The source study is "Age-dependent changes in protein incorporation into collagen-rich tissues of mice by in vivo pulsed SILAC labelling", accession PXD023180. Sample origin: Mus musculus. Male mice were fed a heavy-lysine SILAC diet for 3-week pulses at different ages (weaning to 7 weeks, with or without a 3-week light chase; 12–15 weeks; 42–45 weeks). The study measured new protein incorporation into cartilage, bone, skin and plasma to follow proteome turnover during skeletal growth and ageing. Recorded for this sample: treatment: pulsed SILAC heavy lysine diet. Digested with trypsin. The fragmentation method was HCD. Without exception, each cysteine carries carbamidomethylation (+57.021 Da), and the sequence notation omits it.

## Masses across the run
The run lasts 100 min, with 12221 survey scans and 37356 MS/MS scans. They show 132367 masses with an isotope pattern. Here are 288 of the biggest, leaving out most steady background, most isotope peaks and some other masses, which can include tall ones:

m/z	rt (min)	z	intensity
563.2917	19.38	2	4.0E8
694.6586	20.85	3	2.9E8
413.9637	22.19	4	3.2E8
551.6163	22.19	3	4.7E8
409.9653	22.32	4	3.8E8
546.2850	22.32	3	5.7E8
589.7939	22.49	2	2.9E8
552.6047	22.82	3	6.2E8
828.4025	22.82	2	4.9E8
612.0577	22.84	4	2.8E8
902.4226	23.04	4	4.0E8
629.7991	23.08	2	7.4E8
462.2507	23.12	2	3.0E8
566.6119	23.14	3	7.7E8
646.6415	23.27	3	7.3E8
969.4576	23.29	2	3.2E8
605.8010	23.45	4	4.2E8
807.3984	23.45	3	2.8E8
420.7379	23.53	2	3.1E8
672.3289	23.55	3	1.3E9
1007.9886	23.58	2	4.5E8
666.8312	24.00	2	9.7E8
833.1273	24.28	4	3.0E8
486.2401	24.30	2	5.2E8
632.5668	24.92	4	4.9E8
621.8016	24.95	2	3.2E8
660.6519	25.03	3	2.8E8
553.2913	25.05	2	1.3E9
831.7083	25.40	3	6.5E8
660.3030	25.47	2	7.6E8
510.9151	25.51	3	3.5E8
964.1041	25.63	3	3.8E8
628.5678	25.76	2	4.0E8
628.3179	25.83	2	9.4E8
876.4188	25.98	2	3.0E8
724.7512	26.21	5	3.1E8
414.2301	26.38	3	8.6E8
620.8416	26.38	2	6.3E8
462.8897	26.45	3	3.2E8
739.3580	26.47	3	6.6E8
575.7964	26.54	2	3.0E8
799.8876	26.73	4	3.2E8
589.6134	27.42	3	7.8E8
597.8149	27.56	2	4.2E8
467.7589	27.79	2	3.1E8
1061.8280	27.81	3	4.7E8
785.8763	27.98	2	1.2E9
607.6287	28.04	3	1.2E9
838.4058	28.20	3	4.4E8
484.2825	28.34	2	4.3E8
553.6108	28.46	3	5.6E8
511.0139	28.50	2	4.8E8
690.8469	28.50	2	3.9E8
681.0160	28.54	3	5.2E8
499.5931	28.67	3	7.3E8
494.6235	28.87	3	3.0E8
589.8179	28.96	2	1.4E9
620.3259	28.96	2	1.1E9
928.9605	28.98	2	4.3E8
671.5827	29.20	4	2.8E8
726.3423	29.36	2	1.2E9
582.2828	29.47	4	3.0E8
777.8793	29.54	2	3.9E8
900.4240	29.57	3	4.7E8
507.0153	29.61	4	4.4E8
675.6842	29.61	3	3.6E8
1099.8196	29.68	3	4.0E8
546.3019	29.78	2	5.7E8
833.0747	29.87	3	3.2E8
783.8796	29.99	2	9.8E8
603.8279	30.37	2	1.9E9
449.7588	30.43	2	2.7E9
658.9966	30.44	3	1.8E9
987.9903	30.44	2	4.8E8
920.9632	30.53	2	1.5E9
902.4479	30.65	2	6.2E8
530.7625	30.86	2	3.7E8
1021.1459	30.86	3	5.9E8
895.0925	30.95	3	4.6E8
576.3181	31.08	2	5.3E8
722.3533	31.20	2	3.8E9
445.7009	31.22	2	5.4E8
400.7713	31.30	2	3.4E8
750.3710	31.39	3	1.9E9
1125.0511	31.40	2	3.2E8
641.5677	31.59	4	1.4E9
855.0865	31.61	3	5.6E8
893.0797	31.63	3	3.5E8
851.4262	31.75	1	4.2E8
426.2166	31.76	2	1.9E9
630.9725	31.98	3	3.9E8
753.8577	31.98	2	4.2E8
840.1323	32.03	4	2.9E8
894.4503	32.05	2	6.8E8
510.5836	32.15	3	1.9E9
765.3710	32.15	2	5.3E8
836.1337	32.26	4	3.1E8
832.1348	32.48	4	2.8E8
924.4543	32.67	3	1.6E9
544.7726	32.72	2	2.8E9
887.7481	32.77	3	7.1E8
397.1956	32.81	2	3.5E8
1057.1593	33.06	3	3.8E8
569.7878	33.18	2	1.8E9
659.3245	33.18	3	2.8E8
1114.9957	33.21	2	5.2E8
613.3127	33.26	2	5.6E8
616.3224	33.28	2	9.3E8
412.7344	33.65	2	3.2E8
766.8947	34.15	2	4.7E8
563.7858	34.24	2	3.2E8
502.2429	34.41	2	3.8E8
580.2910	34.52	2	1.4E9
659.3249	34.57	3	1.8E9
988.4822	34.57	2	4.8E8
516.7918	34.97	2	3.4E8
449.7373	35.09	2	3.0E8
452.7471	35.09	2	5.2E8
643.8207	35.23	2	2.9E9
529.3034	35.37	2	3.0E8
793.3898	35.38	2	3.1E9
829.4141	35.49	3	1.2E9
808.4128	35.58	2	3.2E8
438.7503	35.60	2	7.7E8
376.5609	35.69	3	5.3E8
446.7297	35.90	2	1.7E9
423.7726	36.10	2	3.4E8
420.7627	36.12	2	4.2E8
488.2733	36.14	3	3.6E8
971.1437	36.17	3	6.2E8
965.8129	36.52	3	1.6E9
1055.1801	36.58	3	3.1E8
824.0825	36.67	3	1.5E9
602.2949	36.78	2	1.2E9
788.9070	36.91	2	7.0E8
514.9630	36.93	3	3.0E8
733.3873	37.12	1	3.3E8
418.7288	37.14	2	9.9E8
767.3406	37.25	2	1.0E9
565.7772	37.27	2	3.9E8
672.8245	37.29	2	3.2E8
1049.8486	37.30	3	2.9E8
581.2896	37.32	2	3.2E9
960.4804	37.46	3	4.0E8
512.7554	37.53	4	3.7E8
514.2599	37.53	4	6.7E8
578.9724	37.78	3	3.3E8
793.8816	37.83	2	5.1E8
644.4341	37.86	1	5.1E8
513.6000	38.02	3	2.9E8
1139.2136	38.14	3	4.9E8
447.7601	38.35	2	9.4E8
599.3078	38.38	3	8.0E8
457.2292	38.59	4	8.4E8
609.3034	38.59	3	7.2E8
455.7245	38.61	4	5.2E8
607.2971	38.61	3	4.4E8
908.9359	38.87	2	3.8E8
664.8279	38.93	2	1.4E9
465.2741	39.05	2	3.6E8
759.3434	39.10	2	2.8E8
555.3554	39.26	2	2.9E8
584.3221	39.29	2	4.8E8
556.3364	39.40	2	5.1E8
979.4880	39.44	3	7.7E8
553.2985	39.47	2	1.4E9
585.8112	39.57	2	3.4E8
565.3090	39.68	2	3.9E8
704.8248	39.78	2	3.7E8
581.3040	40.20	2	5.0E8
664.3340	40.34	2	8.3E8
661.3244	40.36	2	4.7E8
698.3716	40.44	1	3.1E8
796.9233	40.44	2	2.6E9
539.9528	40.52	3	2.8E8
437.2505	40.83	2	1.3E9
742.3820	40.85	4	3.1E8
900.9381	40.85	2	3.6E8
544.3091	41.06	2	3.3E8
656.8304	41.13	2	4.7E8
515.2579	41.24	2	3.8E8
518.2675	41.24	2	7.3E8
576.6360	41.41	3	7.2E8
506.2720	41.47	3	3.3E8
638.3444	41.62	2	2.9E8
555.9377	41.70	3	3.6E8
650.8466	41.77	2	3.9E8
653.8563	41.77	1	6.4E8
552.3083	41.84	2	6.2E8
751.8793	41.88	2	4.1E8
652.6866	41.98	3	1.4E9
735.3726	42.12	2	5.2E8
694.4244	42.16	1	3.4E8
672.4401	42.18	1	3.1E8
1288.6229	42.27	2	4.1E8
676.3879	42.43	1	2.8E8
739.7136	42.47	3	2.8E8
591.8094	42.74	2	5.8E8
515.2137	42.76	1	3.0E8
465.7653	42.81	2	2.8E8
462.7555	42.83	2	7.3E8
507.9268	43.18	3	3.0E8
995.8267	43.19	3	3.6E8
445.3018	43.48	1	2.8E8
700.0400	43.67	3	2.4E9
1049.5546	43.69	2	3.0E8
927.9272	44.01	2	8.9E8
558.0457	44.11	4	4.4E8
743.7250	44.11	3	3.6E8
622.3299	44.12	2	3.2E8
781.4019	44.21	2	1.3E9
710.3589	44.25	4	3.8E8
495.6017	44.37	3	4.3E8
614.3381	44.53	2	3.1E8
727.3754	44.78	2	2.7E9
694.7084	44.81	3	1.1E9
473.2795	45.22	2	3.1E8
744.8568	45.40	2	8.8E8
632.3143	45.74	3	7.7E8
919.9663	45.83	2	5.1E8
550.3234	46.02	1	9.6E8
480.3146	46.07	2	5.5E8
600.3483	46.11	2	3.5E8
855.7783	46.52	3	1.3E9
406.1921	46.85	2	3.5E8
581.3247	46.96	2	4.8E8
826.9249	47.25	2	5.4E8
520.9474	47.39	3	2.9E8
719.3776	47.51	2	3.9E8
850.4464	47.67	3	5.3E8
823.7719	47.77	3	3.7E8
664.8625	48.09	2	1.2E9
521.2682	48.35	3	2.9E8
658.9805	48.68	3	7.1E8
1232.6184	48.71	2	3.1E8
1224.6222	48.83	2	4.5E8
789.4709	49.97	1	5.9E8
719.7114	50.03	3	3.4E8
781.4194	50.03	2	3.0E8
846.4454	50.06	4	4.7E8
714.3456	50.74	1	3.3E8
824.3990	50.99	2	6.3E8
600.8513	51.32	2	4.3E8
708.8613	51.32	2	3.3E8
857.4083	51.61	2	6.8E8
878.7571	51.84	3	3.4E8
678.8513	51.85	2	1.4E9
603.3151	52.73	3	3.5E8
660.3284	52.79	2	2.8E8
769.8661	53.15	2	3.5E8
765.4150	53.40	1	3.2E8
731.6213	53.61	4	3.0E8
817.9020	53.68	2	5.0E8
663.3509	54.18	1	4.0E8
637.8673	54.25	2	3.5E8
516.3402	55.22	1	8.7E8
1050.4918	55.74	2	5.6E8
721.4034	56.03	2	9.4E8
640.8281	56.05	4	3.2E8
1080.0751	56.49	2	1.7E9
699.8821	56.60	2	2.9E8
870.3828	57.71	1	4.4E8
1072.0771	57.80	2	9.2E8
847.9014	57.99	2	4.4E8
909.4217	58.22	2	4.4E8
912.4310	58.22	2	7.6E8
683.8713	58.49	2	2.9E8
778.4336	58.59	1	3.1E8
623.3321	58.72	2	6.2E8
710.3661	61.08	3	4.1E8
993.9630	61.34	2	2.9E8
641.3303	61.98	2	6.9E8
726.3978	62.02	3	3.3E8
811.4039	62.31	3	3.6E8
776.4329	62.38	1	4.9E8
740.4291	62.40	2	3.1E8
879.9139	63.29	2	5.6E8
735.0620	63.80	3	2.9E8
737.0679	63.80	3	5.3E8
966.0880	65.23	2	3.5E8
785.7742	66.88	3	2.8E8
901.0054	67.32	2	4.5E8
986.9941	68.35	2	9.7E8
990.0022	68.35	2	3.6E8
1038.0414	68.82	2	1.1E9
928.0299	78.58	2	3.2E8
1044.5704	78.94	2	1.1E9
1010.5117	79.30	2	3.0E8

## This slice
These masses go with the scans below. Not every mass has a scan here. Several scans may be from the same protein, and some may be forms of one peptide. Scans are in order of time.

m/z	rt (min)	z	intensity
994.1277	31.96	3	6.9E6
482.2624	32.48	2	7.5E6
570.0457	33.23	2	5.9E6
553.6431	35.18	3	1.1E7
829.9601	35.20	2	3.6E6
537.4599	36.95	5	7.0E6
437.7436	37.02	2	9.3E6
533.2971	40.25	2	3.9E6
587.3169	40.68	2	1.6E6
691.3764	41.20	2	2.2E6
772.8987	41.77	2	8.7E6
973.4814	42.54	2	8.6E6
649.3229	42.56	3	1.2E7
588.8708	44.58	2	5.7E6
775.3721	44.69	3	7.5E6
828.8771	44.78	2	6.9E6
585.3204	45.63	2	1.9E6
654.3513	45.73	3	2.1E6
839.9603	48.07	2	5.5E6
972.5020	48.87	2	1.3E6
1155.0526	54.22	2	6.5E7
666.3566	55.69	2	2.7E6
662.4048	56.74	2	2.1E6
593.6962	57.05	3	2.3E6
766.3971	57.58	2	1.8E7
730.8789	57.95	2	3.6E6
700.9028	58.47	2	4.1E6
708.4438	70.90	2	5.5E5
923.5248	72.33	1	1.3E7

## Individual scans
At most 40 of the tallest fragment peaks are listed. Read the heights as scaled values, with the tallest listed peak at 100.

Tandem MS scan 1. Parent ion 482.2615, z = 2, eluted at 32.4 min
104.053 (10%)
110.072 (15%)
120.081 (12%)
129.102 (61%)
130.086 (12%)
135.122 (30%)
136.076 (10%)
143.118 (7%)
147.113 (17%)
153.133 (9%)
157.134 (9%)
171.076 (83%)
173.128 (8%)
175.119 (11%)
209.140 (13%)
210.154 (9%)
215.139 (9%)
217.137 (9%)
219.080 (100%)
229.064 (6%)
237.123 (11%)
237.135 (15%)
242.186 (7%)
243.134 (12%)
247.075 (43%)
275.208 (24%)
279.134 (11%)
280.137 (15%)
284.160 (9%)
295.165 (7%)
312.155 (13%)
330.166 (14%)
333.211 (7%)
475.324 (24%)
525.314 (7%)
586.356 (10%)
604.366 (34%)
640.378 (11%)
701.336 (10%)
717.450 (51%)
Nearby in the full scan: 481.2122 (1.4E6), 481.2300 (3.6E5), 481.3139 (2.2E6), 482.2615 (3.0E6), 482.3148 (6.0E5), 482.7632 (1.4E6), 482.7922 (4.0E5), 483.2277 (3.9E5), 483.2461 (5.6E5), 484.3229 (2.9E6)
Hits: {"DMLESIKK": "99%"}
Protein: Annexin A2 (Anxa2, P07356)
Ion assignments:
104.053 immonium M
129.102 y1-H2O
130.086 y1-NH3
147.113 y1
215.139 int. LE-CO
219.080 a2
229.064 b2-H2O
242.186 int. IK
243.134 int. LE
247.075 b2
275.208 y2
312.155 int. LES-H2O
330.166 int. LES
475.324 y4
586.356 y5-H2O
604.366 y5
717.450 y6

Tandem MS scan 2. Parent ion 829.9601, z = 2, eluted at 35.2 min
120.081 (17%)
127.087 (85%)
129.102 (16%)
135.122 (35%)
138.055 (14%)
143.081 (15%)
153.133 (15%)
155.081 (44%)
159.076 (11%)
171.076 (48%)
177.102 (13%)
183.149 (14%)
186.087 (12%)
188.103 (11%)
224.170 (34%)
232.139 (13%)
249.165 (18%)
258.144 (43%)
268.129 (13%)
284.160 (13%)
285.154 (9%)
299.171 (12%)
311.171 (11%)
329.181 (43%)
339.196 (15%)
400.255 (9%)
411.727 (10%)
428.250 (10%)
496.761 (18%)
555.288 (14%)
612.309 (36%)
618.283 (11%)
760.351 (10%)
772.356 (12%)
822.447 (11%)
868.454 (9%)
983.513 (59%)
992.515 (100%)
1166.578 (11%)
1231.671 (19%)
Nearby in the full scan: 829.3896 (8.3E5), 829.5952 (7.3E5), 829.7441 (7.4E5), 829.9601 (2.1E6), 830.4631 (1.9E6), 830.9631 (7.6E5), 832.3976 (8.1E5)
Hits: {"TGVAVNK[Label:13C(6)]PAEFTVDAK[Label:13C(6)]": "99%"}
Protein: Filamin-A (Flna, Q8BTM8)
Ion assignments:
120.081 immonium F
135.122 y1-H2O
153.133 y1
159.076 b2
224.170 y2
258.144 b3
285.154 int. AVN
311.171 b4-H2O
329.181 b4
339.196 y3
400.255 a5
428.250 b5
868.454 y8-H2O
983.513 y9
1231.671 y11

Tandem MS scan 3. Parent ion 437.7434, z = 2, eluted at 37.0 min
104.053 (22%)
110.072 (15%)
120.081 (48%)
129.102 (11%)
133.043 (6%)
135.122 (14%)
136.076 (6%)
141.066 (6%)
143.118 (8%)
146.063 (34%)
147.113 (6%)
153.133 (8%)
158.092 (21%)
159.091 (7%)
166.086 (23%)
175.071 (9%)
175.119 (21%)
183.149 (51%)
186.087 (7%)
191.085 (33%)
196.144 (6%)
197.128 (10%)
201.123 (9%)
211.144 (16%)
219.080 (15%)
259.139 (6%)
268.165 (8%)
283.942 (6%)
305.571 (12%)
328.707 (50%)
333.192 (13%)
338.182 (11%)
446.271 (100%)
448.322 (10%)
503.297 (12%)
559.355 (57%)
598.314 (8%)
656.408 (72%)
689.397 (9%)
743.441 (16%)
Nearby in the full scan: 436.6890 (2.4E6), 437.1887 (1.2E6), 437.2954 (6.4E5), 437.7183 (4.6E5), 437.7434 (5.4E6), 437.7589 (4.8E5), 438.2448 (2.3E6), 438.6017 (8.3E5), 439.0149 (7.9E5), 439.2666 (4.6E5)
Hits: {"MSPLLGTR": "99%"}
Protein: Igk protein (Igkv10-96, A1A540)
Ion assignments:
104.053 immonium M
158.092 y1-NH3
175.119 y1
183.149 int. PL-CO
191.085 a2
211.144 int. PL
219.080 b2
259.139 y2-NH3
328.707 y6²⁺
333.192 y3
446.271 y4
559.355 y5
656.408 y6
743.441 y7

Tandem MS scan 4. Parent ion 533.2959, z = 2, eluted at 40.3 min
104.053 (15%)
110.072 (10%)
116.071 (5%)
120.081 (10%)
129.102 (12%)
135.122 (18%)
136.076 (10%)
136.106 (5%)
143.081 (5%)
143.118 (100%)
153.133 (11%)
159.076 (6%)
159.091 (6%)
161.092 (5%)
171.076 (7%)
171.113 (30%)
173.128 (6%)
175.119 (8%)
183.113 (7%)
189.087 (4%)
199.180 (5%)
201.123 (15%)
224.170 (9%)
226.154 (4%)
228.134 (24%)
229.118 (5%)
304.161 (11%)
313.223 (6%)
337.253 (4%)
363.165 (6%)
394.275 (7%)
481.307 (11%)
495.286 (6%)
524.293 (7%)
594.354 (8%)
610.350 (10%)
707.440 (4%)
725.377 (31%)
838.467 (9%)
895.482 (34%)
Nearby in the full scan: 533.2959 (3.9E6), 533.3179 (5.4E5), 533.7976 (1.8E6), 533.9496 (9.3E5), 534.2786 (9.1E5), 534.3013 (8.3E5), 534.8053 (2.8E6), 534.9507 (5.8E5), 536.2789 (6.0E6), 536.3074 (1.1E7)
Hits: {"GLGLDESGLAK[Label:13C(6)]": "99%"}
Protein: RuvB-like 1 (Ruvbl1, P60122)
Ion assignments:
135.122 y1-H2O
136.106 y1-NH3
143.118 a2
153.133 y1
171.113 b2
201.123 int. LD-CO
224.170 y2
228.134 b3
229.118 int. LD
337.253 y3
394.275 y4
481.307 y5
524.293 precursor-H2O²⁺
610.350 y6
725.377 y7
838.467 y8
895.482 y9

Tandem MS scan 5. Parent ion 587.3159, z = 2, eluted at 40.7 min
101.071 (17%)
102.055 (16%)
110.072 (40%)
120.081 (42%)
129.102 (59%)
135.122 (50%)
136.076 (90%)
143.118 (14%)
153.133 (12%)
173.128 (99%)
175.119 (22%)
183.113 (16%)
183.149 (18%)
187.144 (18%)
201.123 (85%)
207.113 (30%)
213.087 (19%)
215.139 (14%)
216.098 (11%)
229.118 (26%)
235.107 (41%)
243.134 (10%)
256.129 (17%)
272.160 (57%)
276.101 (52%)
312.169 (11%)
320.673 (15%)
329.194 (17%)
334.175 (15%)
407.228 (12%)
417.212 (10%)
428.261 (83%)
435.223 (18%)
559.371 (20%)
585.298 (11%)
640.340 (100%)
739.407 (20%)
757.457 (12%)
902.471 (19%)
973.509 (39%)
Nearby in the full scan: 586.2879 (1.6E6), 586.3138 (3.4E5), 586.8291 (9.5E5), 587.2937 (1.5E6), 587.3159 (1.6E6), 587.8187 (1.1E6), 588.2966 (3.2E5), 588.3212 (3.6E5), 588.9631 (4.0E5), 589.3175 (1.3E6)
Hits: {"TVAYVPDVPGR": "99%"}
Protein: Filamin-A (Flna, Q8BTM8)
Ion assignments:
136.076 immonium Y
173.128 a2
175.119 y1
183.113 b2-H2O
201.123 b2
207.113 int. AY-CO
213.087 int. PD
235.107 int. AY
272.160 b3
312.169 y3-NH3
320.673 y6²⁺
329.194 y3
334.175 int. VAY
407.228 a4
417.212 b4-H2O
428.261 y4
435.223 b4
640.340 y6
739.407 y7
902.471 y8
973.509 y9

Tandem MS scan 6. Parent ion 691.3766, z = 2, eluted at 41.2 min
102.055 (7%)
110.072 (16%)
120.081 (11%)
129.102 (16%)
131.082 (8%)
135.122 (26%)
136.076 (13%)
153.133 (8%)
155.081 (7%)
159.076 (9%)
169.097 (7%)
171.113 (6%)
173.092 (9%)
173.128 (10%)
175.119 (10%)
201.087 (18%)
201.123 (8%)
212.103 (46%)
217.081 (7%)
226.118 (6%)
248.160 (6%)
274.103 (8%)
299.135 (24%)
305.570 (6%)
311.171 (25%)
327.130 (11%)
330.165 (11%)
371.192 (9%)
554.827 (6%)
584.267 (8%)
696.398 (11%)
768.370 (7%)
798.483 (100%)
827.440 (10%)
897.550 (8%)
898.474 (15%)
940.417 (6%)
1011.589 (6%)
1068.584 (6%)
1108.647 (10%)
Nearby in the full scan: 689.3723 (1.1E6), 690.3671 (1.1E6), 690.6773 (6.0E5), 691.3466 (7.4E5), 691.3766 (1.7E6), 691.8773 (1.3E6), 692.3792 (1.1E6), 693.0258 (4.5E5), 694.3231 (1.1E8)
Hits: {"AEIGIAMGSGTAVAK[Label:13C(6)]": "99%"}
Protein: Sarcoplasmic/endoplasmic reticulum calcium ATPase 1 (Atp2a1, Q8R429) (or a close relative)
Ion assignments:
102.055 immonium E
135.122 y1-H2O
153.133 y1
173.092 a2
201.087 b2
371.192 b4
696.398 y8
827.440 y9
898.474 y10
1068.584 y12

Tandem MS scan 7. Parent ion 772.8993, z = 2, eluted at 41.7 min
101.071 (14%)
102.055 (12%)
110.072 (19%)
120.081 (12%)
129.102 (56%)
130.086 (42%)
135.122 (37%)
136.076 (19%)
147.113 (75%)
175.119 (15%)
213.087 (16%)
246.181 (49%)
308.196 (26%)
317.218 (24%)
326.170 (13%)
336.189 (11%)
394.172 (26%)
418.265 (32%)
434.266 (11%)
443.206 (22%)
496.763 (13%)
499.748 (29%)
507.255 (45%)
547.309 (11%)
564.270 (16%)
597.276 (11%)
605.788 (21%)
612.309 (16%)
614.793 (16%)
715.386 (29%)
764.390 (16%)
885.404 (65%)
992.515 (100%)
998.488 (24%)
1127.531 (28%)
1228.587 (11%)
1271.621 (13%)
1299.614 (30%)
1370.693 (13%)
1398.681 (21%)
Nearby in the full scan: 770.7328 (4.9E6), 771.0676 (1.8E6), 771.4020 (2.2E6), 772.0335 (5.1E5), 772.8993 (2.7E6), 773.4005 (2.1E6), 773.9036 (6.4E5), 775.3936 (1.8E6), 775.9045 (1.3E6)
Hits: {"DAERDALNIETAVK": "99%"}
Protein: Annexin A2 (Anxa2, P07356)
Ion assignments:
102.055 immonium E
129.102 y1-H2O
130.086 y1-NH3
147.113 y1
246.181 y2
317.218 y3
418.265 y4
443.206 b8²⁺
499.748 b9²⁺
547.309 y5
564.270 b10²⁺
605.788 b11-H2O²⁺
614.793 b11²⁺
715.386 y13²⁺
764.390 precursor-NH3²⁺
885.404 b8
998.488 b9
1127.531 b10
1228.587 b11
1271.621 a12
1299.614 b12
1370.693 a13
1398.681 b13

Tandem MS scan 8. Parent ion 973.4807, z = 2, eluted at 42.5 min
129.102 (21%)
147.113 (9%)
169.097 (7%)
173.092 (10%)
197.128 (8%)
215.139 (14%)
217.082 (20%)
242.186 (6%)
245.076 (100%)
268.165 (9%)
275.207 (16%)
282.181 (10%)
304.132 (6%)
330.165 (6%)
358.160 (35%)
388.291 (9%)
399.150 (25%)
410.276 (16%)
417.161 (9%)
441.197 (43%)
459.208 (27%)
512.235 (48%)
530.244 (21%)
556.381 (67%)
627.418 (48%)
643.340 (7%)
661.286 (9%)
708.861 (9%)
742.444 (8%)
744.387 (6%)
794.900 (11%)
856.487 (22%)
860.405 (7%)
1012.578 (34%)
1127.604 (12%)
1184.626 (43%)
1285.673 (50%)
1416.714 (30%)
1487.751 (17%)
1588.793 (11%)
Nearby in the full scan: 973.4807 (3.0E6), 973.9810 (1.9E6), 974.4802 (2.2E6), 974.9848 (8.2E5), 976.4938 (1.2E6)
Hits: {"DEITAMTGDGVNDAPALKK": "99%"}
Protein: Sarcoplasmic/endoplasmic reticulum calcium ATPase 1 (Atp2a1, Q8R429) (or a close relative)
Ion assignments:
129.102 y1-H2O
147.113 y1
169.097 int. AP
173.092 int. TA
197.128 int. IT-H2O
215.139 int. IT
217.082 a2
242.186 int. LK
245.076 b2
275.207 y2
282.181 int. PAL
304.132 int. TAM
330.165 a3
358.160 b3
388.291 y3
410.276 int. PALK
441.197 b4-H2O
459.208 b4
512.235 b5-H2O
530.244 b5
556.381 y5
627.418 y6
643.340 y13²⁺
661.286 b6
708.861 y14²⁺
742.444 y7
794.900 y16²⁺
856.487 y8
1012.578 y10
1127.604 y11
1184.626 y12
1285.673 y13
1416.714 y14
1487.751 y15
1588.793 y16

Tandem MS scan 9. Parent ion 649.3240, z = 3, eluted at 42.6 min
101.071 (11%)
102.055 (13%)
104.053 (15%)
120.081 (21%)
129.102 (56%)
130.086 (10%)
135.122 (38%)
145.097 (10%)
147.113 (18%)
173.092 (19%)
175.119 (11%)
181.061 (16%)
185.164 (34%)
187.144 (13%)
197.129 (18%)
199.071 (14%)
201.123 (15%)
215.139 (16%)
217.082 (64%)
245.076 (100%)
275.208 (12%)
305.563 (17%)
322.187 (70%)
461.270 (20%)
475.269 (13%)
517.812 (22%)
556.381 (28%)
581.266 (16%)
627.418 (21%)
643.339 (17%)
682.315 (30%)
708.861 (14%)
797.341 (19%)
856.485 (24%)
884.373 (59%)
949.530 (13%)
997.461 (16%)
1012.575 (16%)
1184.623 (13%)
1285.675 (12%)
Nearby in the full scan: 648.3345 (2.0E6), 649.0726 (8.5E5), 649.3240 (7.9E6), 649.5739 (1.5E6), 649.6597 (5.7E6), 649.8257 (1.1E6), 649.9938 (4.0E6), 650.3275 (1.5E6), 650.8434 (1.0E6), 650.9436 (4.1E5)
Same neutral mass as scan 8, at another charge and at about the same time. The peaks in common include scan 8's y5, y6, y8, y10, y12, y13, y13²⁺ and y14²⁺.
Hits: {"DEITAMTGDGVNDAPALKK": "99%"}
Protein: Sarcoplasmic/endoplasmic reticulum calcium ATPase 1 (Atp2a1, Q8R429) (or a close relative)
Ion assignments:
102.055 immonium E
104.053 immonium M
129.102 y1-H2O
130.086 y1-NH3
147.113 y1
217.082 a2
245.076 b2
275.208 y2
556.381 y5
627.418 y6
643.339 y13²⁺
708.861 y14²⁺
856.485 y8
1012.575 y10
1184.623 y12
1285.675 y13

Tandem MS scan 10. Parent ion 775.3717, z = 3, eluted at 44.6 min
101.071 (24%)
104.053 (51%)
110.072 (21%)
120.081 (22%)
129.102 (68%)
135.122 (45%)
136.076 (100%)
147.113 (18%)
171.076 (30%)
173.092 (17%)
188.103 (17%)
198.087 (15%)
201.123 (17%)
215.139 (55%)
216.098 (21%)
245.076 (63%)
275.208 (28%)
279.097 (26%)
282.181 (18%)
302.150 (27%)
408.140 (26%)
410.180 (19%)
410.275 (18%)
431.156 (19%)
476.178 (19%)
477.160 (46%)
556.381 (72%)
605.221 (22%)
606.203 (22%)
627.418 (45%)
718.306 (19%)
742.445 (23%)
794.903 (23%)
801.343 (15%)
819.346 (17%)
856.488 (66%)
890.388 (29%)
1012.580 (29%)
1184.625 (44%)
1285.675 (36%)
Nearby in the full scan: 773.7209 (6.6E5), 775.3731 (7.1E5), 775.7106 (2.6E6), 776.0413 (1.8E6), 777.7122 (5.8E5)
Relative to scan 9, this peptide measures about 378.14 Da heavier. Shared peaks include scan 9's y1, y2, y5, y6, y8, y10, y12 and y13.
Hits: {"QSYDEITAMTGDGVNDAPALKK": "99%"}
Protein: Sarcoplasmic/endoplasmic reticulum calcium ATPase 1 (Atp2a1, Q8R429)
Ion assignments:
101.071 a1
104.053 immonium M
129.102 y1-H2O
136.076 immonium Y
147.113 y1
173.092 int. TA
188.103 a2
198.087 b2-H2O
215.139 int. IT
216.098 b2
245.076 int. DE
275.208 y2
279.097 int. YD
282.181 int. PAL
408.140 int. YDE
410.275 int. PALK
476.178 b4-H2O
477.160 b4-NH3
556.381 y5
605.221 b5-H2O
606.203 b5-NH3
627.418 y6
718.306 b6-H2O
742.445 y7
794.903 y16²⁺
819.346 b7-H2O
856.488 y8
890.388 b8-H2O
1012.580 y10
1184.625 y12
1285.675 y13

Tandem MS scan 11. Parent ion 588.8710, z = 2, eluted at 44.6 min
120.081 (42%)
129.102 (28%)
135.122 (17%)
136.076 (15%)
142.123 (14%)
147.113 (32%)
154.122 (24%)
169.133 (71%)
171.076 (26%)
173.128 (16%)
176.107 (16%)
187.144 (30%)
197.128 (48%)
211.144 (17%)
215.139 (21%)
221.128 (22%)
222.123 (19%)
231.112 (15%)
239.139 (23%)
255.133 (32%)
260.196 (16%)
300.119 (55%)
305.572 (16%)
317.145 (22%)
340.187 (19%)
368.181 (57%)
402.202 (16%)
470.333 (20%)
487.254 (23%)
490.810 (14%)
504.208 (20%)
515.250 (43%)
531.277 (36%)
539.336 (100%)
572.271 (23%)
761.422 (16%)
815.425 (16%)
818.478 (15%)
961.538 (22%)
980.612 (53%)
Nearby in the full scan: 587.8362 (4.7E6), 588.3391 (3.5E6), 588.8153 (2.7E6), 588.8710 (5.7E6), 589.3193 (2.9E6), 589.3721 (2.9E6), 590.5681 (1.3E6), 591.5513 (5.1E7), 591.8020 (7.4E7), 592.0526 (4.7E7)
Hits: {"VPPVQVSPLIK": "99%"}
Protein: ATP synthase F(0) complex subunit e, mitochondrial (Atp5me, Q06185)
Ion assignments:
129.102 y1-H2O
147.113 y1
169.133 a2
197.128 b2
260.196 y2
470.333 y4
490.810 y9²⁺
539.336 y10²⁺
980.612 y9

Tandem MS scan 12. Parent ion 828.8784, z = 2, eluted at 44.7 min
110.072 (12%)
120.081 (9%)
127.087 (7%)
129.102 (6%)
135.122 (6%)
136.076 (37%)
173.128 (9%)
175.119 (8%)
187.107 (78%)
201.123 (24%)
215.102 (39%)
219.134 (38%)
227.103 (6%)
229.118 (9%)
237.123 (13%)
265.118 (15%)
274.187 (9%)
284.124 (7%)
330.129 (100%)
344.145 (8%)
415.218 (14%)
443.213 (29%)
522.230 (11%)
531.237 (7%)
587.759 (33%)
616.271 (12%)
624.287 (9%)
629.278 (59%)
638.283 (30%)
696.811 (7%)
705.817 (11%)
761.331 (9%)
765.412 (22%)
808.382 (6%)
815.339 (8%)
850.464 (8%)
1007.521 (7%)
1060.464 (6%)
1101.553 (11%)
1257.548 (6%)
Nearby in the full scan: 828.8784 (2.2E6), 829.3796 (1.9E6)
Hits: {"DVDIIDHHDNTYTV": "99%"}
Protein: Filamin-A (Flna, Q8BTM8)
Ion assignments:
110.072 immonium H
136.076 immonium Y
187.107 a2
201.123 y2-H2O
215.102 b2
219.134 y2
229.118 int. DI
237.123 int. TY-CO
265.118 int. TY
330.129 b3
415.218 a4
443.213 b4
587.759 b10²⁺
629.278 b11-H2O²⁺
638.283 b11²⁺
761.331 b13-H2O²⁺
808.382 b7
1060.464 b9
1257.548 b11-H2O

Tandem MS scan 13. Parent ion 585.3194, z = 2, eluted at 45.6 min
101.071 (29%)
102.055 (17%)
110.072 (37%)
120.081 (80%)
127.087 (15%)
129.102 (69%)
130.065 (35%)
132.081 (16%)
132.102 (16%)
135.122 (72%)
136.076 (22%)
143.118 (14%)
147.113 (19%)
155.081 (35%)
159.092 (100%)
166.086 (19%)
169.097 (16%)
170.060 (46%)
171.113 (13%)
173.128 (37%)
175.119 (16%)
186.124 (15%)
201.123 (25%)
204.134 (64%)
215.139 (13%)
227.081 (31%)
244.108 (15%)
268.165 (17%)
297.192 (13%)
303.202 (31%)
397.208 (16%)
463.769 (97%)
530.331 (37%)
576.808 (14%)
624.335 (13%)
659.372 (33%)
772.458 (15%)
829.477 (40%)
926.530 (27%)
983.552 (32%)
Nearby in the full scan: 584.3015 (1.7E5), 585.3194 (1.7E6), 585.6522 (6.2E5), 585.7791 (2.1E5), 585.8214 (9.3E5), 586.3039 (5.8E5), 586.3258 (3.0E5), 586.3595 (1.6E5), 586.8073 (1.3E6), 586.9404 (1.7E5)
Hits: {"WGPGLEGGIVGK": "99%"}
Protein: Filamin-A (Flna, Q8BTM8)
Ion assignments:
102.055 immonium E
127.087 int. GP-CO
129.102 y1-H2O
143.118 int. GL-CO
147.113 y1
155.081 int. GP
159.092 immonium W
171.113 int. GL
186.124 y2-H2O
204.134 y2
244.108 b2
268.165 int. PGL
303.202 y3
397.208 int. PGLE
463.769 y10²⁺
530.331 y6
576.808 precursor-NH3²⁺
659.372 y7
772.458 y8
829.477 y9
926.530 y10
983.552 y11

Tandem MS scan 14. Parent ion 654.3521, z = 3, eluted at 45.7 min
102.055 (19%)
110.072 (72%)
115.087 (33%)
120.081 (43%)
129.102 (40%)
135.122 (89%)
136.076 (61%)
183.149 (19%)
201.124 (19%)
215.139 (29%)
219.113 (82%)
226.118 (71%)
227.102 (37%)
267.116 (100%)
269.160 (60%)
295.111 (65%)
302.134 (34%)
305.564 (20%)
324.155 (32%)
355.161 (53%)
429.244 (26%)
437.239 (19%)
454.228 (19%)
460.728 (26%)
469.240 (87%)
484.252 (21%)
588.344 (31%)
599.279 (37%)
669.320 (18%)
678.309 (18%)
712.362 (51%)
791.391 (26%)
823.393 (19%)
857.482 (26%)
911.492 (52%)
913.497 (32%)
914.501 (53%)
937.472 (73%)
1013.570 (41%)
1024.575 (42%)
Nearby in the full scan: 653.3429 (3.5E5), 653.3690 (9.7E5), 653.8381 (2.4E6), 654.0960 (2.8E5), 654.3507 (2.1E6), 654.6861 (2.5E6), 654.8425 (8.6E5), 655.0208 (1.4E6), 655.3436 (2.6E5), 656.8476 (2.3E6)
Hits: {"K[Label:13C(6)]VPEQPPELPQLDSQHL": "90%"}
Protein: Nucleobindin-1 (Nucb1, Q02819)
Ion assignments:
102.055 immonium E
110.072 immonium H
269.160 y2
324.155 int. PPE
355.161 int. PEQ
437.239 int. PPEL
454.228 int. VPEQ
460.728 y8-NH3²⁺
469.240 y8²⁺
484.252 y4
588.344 b5
599.279 y5
669.320 int. PQLDSQ
678.309 int. PEQPPE
712.362 y6
823.393 y7-NH3
911.492 b8
937.472 y8
1024.575 b9

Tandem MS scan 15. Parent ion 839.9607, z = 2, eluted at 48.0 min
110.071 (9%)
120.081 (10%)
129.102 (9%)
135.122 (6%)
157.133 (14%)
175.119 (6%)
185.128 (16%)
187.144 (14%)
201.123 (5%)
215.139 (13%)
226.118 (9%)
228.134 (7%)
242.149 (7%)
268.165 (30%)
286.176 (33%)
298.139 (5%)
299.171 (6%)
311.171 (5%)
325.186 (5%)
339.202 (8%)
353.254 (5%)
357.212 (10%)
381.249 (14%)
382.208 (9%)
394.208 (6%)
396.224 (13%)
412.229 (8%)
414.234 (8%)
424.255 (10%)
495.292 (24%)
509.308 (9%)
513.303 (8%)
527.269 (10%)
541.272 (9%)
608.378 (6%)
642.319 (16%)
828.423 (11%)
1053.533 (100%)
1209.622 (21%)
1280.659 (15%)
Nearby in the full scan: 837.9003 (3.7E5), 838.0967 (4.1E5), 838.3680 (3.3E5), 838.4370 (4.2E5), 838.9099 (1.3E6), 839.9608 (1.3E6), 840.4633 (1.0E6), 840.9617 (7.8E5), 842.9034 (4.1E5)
Hits: {"AITIAGVPQSVTECVK[Label:13C(6)]": "99%"}
Protein: Poly(rC)-binding protein 1 (Pcbp1, P60335)
Ion assignments:
135.122 y1-H2O
157.133 a2
185.128 b2
187.144 int. IT-CO
201.123 int. VT
215.139 int. IT
226.118 int. PQ
228.134 int. AGV
242.149 int. IAG
268.165 b3-H2O
286.176 b3
325.186 int. VPQ
381.249 b4-H2O
382.208 int. GVPQ
412.229 y3
509.308 b6-H2O
527.269 y9²⁺
541.272 y4
608.378 b7-H2O
642.319 y5
828.423 y7
1053.533 y9
1209.622 y11
1280.659 y12

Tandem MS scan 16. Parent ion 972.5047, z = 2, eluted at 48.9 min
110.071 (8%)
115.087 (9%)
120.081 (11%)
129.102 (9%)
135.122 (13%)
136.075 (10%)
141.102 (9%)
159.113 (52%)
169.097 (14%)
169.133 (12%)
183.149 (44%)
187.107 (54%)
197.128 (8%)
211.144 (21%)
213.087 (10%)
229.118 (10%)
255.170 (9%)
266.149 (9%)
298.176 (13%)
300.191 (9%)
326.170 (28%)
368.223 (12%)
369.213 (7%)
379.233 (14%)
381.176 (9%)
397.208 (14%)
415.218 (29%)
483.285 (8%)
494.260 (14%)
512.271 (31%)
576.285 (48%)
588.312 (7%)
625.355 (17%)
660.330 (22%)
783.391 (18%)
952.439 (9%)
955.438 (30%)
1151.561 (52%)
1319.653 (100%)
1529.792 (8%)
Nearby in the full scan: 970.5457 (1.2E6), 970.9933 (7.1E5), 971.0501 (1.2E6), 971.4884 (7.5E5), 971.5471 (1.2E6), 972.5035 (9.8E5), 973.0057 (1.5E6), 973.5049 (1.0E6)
Hits: {"SVIDPIPAPVGDSNVDSGAK[Label:13C(6)]": "90%"}
Protein: Serine/threonine-protein kinase PAK 2 (Pak2, Q8CIN4)
Ion assignments:
135.122 y1-H2O
159.113 a2
169.097 b2-H2O
169.133 int. PV-CO
183.149 int. PI-CO
187.107 b2
197.128 int. PV
211.144 int. PI
213.087 int. DP
229.118 int. ID
266.149 int. PAP
300.191 b3
326.170 int. IDP
368.223 y4
379.233 int. PIPA
397.208 b4-H2O
415.218 b4
494.260 b5-H2O
512.271 b5
576.285 y12²⁺
625.355 b6
660.330 y14²⁺
783.391 y8
955.438 y10
1151.561 y12
1319.653 y14
1529.792 y16

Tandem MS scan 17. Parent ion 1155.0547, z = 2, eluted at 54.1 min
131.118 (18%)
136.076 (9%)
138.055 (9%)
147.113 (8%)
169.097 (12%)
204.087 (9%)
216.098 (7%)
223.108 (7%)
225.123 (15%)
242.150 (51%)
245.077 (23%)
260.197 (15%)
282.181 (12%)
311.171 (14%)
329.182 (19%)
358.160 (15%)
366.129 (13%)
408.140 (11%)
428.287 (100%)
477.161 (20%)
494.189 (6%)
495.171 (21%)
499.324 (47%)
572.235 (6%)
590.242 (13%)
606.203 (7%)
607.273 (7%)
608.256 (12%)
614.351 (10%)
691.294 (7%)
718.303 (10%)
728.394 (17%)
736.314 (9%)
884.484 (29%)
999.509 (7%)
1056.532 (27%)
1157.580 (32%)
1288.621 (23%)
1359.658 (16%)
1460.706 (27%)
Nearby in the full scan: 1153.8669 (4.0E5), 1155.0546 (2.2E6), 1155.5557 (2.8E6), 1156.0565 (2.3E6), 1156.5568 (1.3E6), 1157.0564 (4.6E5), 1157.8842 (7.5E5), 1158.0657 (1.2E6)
Hits: {"LQSYDEITAMTGDGVNDAPALK": "99%"}
Protein: Sarcoplasmic/endoplasmic reticulum calcium ATPase 1 (Atp2a1, Q8R429)
Ion assignments:
136.076 immonium Y
147.113 y1
169.097 int. AP
216.098 int. QS
225.123 b2-NH3
242.150 b2
245.077 int. DE
260.197 y2
282.181 int. PAL
311.171 b3-H2O
329.182 b3
358.160 int. DEI
366.129 int. SYD
408.140 int. YDE
428.287 y4
494.189 int. QSYD
495.171 int. SYDE
499.324 y5
590.242 b5-NH3
607.273 b5
614.351 y6
718.303 b6-H2O
728.394 y7
736.314 b6
884.484 y9
999.509 y10
1056.532 y11
1157.580 y12
1288.621 y13
1359.658 y14
1460.706 y15

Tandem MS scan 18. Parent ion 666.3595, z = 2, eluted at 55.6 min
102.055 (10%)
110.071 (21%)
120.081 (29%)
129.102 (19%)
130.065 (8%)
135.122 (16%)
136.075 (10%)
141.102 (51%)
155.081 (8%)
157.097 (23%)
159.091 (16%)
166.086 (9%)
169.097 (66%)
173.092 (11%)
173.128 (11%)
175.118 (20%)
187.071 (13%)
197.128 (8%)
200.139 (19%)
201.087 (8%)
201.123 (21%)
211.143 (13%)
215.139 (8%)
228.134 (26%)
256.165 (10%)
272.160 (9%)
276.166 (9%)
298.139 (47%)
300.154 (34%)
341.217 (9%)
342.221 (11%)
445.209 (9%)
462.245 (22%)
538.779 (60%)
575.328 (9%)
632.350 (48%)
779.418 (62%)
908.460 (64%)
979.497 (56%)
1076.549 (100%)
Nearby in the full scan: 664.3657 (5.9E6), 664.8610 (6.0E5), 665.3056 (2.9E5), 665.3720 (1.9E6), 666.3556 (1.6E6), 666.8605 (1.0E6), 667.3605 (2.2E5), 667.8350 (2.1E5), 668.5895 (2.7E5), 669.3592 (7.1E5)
Hits: {"VGVPAEFGIWTR": "99%"}
Protein: Filamin-A (Flna, Q8BTM8)
Ion assignments:
102.055 immonium E
120.081 immonium F
129.102 a2
141.102 int. PA-CO
157.097 b2
159.091 immonium W
169.097 int. PA
173.092 int. AE-CO
175.118 y1
197.128 int. VP
201.087 int. AE
256.165 b3
276.166 y2
298.139 int. PAE
445.209 int. PAEF
462.245 y3
538.779 y9²⁺
575.328 y4
632.350 y5
779.418 y6
908.460 y7
979.497 y8
1076.549 y9

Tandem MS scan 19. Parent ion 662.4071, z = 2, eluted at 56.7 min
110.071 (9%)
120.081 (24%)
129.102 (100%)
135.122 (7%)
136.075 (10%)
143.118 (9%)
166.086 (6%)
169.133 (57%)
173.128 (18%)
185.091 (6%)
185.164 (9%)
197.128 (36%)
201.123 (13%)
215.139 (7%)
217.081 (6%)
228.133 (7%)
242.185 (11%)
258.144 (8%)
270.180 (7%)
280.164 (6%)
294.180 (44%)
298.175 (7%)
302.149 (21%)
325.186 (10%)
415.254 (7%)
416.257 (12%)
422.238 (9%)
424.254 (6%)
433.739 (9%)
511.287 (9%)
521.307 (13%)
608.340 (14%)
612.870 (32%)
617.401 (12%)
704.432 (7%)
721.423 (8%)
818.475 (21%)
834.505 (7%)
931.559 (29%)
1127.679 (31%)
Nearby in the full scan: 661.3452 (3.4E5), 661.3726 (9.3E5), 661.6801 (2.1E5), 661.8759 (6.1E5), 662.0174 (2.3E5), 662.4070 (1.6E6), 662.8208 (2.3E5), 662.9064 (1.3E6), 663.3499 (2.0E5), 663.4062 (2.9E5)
Against scan 11, the neutral mass is about 147.07 Da heavier. Shared peaks include that scan's b2. Shifted by that mass, divided by the ion's charge: scan 11's y4 to 617.401 (y5 here), y9 to 1127.679 (y10 here), y10²⁺ to 612.870 (y11²⁺ here).
Hits: {"VPPVQVSPLIKF": "99%"}
Protein: ATP synthase F(0) complex subunit e, mitochondrial (Atp5me, Q06185)
Ion assignments:
120.081 immonium F
166.086 y1
169.133 a2
185.091 int. SP
197.128 b2
228.133 int. VQ
242.185 int. IK
280.164 int. SPL-H2O
294.180 b3
298.175 int. SPL
325.186 int. PVQ
422.238 int. PPVQ
424.254 int. PVQV
511.287 int. PVQVS
521.307 b5
608.340 int. PPVQVS
612.870 y11²⁺
617.401 y5
704.432 y6
931.559 y8
1127.679 y10

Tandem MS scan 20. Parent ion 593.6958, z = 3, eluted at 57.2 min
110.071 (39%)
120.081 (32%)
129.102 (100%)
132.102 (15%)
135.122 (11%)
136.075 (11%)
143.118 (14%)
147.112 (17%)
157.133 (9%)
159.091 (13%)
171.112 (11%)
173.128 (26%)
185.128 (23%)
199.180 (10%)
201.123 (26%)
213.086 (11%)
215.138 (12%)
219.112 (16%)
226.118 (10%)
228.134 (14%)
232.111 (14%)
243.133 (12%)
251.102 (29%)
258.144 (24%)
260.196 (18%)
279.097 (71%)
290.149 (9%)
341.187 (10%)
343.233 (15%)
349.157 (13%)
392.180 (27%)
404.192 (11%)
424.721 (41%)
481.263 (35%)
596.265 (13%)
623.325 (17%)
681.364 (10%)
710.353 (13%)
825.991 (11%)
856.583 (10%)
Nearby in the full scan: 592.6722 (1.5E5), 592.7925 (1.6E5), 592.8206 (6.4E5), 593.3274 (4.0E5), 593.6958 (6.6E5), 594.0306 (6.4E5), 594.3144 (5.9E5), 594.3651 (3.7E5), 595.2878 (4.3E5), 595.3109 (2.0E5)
Hits: {"KSALSGHLETVILGLLK": "90%"}
Protein: Annexin A2 (Anxa2, P07356)
Ion assignments:
110.071 immonium H
129.102 y1-H2O
147.112 y1
260.196 y2
341.187 b7²⁺
681.364 b7
825.991 y16²⁺
856.583 y8

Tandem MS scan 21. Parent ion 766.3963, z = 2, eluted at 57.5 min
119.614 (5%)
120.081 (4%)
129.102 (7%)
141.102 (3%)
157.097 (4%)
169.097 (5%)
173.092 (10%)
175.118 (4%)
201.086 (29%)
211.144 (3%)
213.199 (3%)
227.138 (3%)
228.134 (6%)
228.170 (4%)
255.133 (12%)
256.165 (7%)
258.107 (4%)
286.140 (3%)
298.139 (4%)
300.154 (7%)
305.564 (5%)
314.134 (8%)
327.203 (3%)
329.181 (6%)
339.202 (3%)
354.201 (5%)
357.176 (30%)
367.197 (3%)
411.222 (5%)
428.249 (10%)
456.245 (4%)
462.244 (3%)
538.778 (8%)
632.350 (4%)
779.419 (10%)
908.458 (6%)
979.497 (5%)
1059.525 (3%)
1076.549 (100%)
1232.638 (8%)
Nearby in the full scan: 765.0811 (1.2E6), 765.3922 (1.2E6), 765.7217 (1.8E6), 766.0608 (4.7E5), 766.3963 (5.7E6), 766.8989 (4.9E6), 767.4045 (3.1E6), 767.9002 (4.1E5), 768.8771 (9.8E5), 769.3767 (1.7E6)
Relative to scan 18, the neutral mass is about 200.07 Da heavier. Shared peaks include scan 18's y1, y3, y5, y6, y7, y8, y9 and y9²⁺. Shifted by that mass: that scan's b2 to 357.176 (b4 here), b3 to 456.245 (b5 here).
Hits: {"AEVGVPAEFGIWTR": "99%"}
Protein: Filamin-A (Flna, Q8BTM8)
Ion assignments:
120.081 immonium F
129.102 int. VG-CO
141.102 int. PA-CO
157.097 int. VG
169.097 int. PA
173.092 a2
175.118 y1
201.086 b2
256.165 int. VGV
286.140 int. EVG
298.139 int. PAE
300.154 b3
329.181 a4
357.176 b4
428.249 a5
456.245 b5
462.244 y3
538.778 y9²⁺
632.350 y5
779.419 y6
908.458 y7
979.497 y8
1059.525 y9-NH3
1076.549 y9
1232.638 y11

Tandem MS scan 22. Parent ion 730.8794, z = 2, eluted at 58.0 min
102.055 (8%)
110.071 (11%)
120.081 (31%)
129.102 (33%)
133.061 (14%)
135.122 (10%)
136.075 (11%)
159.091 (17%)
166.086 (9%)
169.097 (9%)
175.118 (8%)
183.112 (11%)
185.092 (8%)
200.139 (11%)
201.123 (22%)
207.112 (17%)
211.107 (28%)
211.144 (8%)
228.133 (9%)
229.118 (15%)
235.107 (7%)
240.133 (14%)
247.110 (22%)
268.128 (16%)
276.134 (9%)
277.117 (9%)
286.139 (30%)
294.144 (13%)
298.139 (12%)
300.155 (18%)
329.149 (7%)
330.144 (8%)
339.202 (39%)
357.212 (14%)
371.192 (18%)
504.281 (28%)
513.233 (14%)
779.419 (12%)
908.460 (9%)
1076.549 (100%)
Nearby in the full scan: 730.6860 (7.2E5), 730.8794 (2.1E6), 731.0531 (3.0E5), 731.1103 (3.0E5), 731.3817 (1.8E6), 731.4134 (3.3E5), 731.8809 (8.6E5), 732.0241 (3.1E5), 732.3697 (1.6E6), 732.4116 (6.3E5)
Relative to scan 21, the neutral mass is about 71.03 Da lighter. Shared peaks include scan 21's y1, y6, y7 and y9. Shifted by that mass: that scan's b3 to 229.118 (b2 here), b4 to 286.139 (b3 here).
Hits: {"EVGVPAEFGIWTR": "99%"}
Protein: Filamin-A (Flna, Q8BTM8)
Ion assignments:
102.055 a1
120.081 immonium F
159.091 immonium W
169.097 int. PA
175.118 y1
201.123 a2
211.107 b2-H2O
229.118 b2
268.128 b3-H2O
277.117 int. EF
286.139 b3
298.139 int. PAE
779.419 y6
908.460 y7
1076.549 y9

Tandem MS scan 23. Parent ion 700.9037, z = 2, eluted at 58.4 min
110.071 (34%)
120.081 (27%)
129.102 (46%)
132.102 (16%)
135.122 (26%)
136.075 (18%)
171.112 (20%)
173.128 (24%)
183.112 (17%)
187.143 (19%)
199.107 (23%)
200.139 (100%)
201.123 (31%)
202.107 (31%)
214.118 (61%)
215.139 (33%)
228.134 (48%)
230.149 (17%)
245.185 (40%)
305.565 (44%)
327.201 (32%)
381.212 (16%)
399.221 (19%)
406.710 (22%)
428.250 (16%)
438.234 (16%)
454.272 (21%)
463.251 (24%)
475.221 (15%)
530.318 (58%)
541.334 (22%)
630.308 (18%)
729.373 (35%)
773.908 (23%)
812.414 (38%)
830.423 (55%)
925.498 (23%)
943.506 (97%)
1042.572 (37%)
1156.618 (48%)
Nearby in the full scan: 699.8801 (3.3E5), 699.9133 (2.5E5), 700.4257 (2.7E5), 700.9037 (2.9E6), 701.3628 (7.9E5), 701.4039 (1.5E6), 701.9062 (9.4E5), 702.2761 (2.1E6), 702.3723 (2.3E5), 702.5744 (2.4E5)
Hits: {"TKGVDEVTIVNIL": "99%"}
Protein: Annexin A2 (Anxa2, P07356)
Ion assignments:
132.102 y1
230.149 b2
245.185 y2
327.201 int. IVN
406.710 b8-H2O²⁺
428.250 int. TIVN
463.251 b9-H2O²⁺
630.308 b6
729.373 b7
812.414 b8-H2O
830.423 b8
925.498 b9-H2O
943.506 b9
1042.572 b10
1156.618 b11

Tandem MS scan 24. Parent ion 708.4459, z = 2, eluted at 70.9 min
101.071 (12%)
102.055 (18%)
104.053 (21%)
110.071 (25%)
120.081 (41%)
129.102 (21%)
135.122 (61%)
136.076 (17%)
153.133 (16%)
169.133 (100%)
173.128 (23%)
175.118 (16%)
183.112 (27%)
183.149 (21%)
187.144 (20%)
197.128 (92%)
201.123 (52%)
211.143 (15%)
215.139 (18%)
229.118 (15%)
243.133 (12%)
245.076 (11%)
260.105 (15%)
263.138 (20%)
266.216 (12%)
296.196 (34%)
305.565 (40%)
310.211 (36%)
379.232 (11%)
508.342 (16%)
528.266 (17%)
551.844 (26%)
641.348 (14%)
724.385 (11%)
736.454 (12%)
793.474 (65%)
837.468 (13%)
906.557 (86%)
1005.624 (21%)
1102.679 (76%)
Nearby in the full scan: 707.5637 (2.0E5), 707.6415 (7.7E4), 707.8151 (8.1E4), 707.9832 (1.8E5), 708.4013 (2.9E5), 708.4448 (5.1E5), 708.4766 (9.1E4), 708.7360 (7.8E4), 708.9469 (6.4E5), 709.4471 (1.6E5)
Hits: {"ISLPVIGLDELLK[Label:13C(6)]": "99%"}
Protein: Sarcoplasmic/endoplasmic reticulum calcium ATPase 1 (Atp2a1, Q8R429)
Ion assignments:
102.055 immonium E
135.122 y1-H2O
153.133 y1
173.128 a2
183.112 b2-H2O
201.123 b2
266.216 y2
296.196 b3-H2O
310.211 int. LPV
508.342 y4
551.844 y10²⁺
736.454 y6
793.474 y7
906.557 y8
1005.624 y9
1102.679 y10

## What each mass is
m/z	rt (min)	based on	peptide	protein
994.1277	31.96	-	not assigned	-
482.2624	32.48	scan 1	DMLESIKK	Anxa2
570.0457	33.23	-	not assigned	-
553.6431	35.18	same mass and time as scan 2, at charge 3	TGVAVNK[Label:13C(6)]PAEFTVDAK[Label:13C(6)]	Flna
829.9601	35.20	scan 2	TGVAVNK[Label:13C(6)]PAEFTVDAK[Label:13C(6)]	Flna
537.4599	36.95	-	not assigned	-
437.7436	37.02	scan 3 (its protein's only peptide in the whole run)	MSPLLGTR	Igkv10-96 (rests on one peptide)
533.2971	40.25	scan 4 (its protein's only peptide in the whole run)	GLGLDESGLAK[Label:13C(6)]	Ruvbl1 (rests on one peptide)
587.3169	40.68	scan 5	TVAYVPDVPGR	Flna
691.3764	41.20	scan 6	AEIGIAMGSGTAVAK[Label:13C(6)]	Atp2a1 (or a close relative)
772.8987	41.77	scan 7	DAERDALNIETAVK	Anxa2
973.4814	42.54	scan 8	DEITAMTGDGVNDAPALKK	Atp2a1 (or a close relative)
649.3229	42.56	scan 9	DEITAMTGDGVNDAPALKK	Atp2a1 (or a close relative)
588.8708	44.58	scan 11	VPPVQVSPLIK	Atp5me
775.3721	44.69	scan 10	QSYDEITAMTGDGVNDAPALKK	Atp2a1
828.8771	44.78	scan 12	DVDIIDHHDNTYTV	Flna
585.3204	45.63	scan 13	WGPGLEGGIVGK	Flna
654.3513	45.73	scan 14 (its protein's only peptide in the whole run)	K[Label:13C(6)]VPEQPPELPQLDSQHL	Nucb1 (rests on one peptide)
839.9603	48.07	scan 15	AITIAGVPQSVTECVK[Label:13C(6)]	Pcbp1
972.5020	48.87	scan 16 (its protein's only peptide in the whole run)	SVIDPIPAPVGDSNVDSGAK[Label:13C(6)]	Pak2 (rests on one peptide)
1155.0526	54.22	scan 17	LQSYDEITAMTGDGVNDAPALK	Atp2a1
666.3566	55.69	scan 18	VGVPAEFGIWTR	Flna
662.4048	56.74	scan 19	VPPVQVSPLIKF	Atp5me
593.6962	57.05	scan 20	KSALSGHLETVILGLLK	Anxa2
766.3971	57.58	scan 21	AEVGVPAEFGIWTR	Flna
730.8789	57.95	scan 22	EVGVPAEFGIWTR	Flna
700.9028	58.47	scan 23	TKGVDEVTIVNIL	Anxa2
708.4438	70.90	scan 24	ISLPVIGLDELLK[Label:13C(6)]	Atp2a1
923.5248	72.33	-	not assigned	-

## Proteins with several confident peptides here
- Scans 1, 7, 20 and 23: 4 peptides of Annexin A2 (Anxa2, P07356). These scans cover residues 34-60, 88-104 and 239-246 of its 339 residues.
- Scans 2, 5, 12, 13, 18, 21 and 22: 7 peptides of Filamin-A (Flna, Q8BTM8). These scans cover residues 582-593, 685-700, 922-935, 1605-1615 and 2251-2264 of its 2647 residues.
- Scans 6, 8, 9, 10, 17 and 24: 5 peptides of Sarcoplasmic/endoplasmic reticulum calcium ATPase 1 (Atp2a1, Q8R429). These scans cover residues 691-728 and 973-985 of its 994 residues. 2 of the peptides could also come from a close relative.
- Scans 11 and 19: 2 peptides of ATP synthase F(0) complex subunit e, mitochondrial (Atp5me, Q06185). These scans cover residues 2-13 of its 71 residues.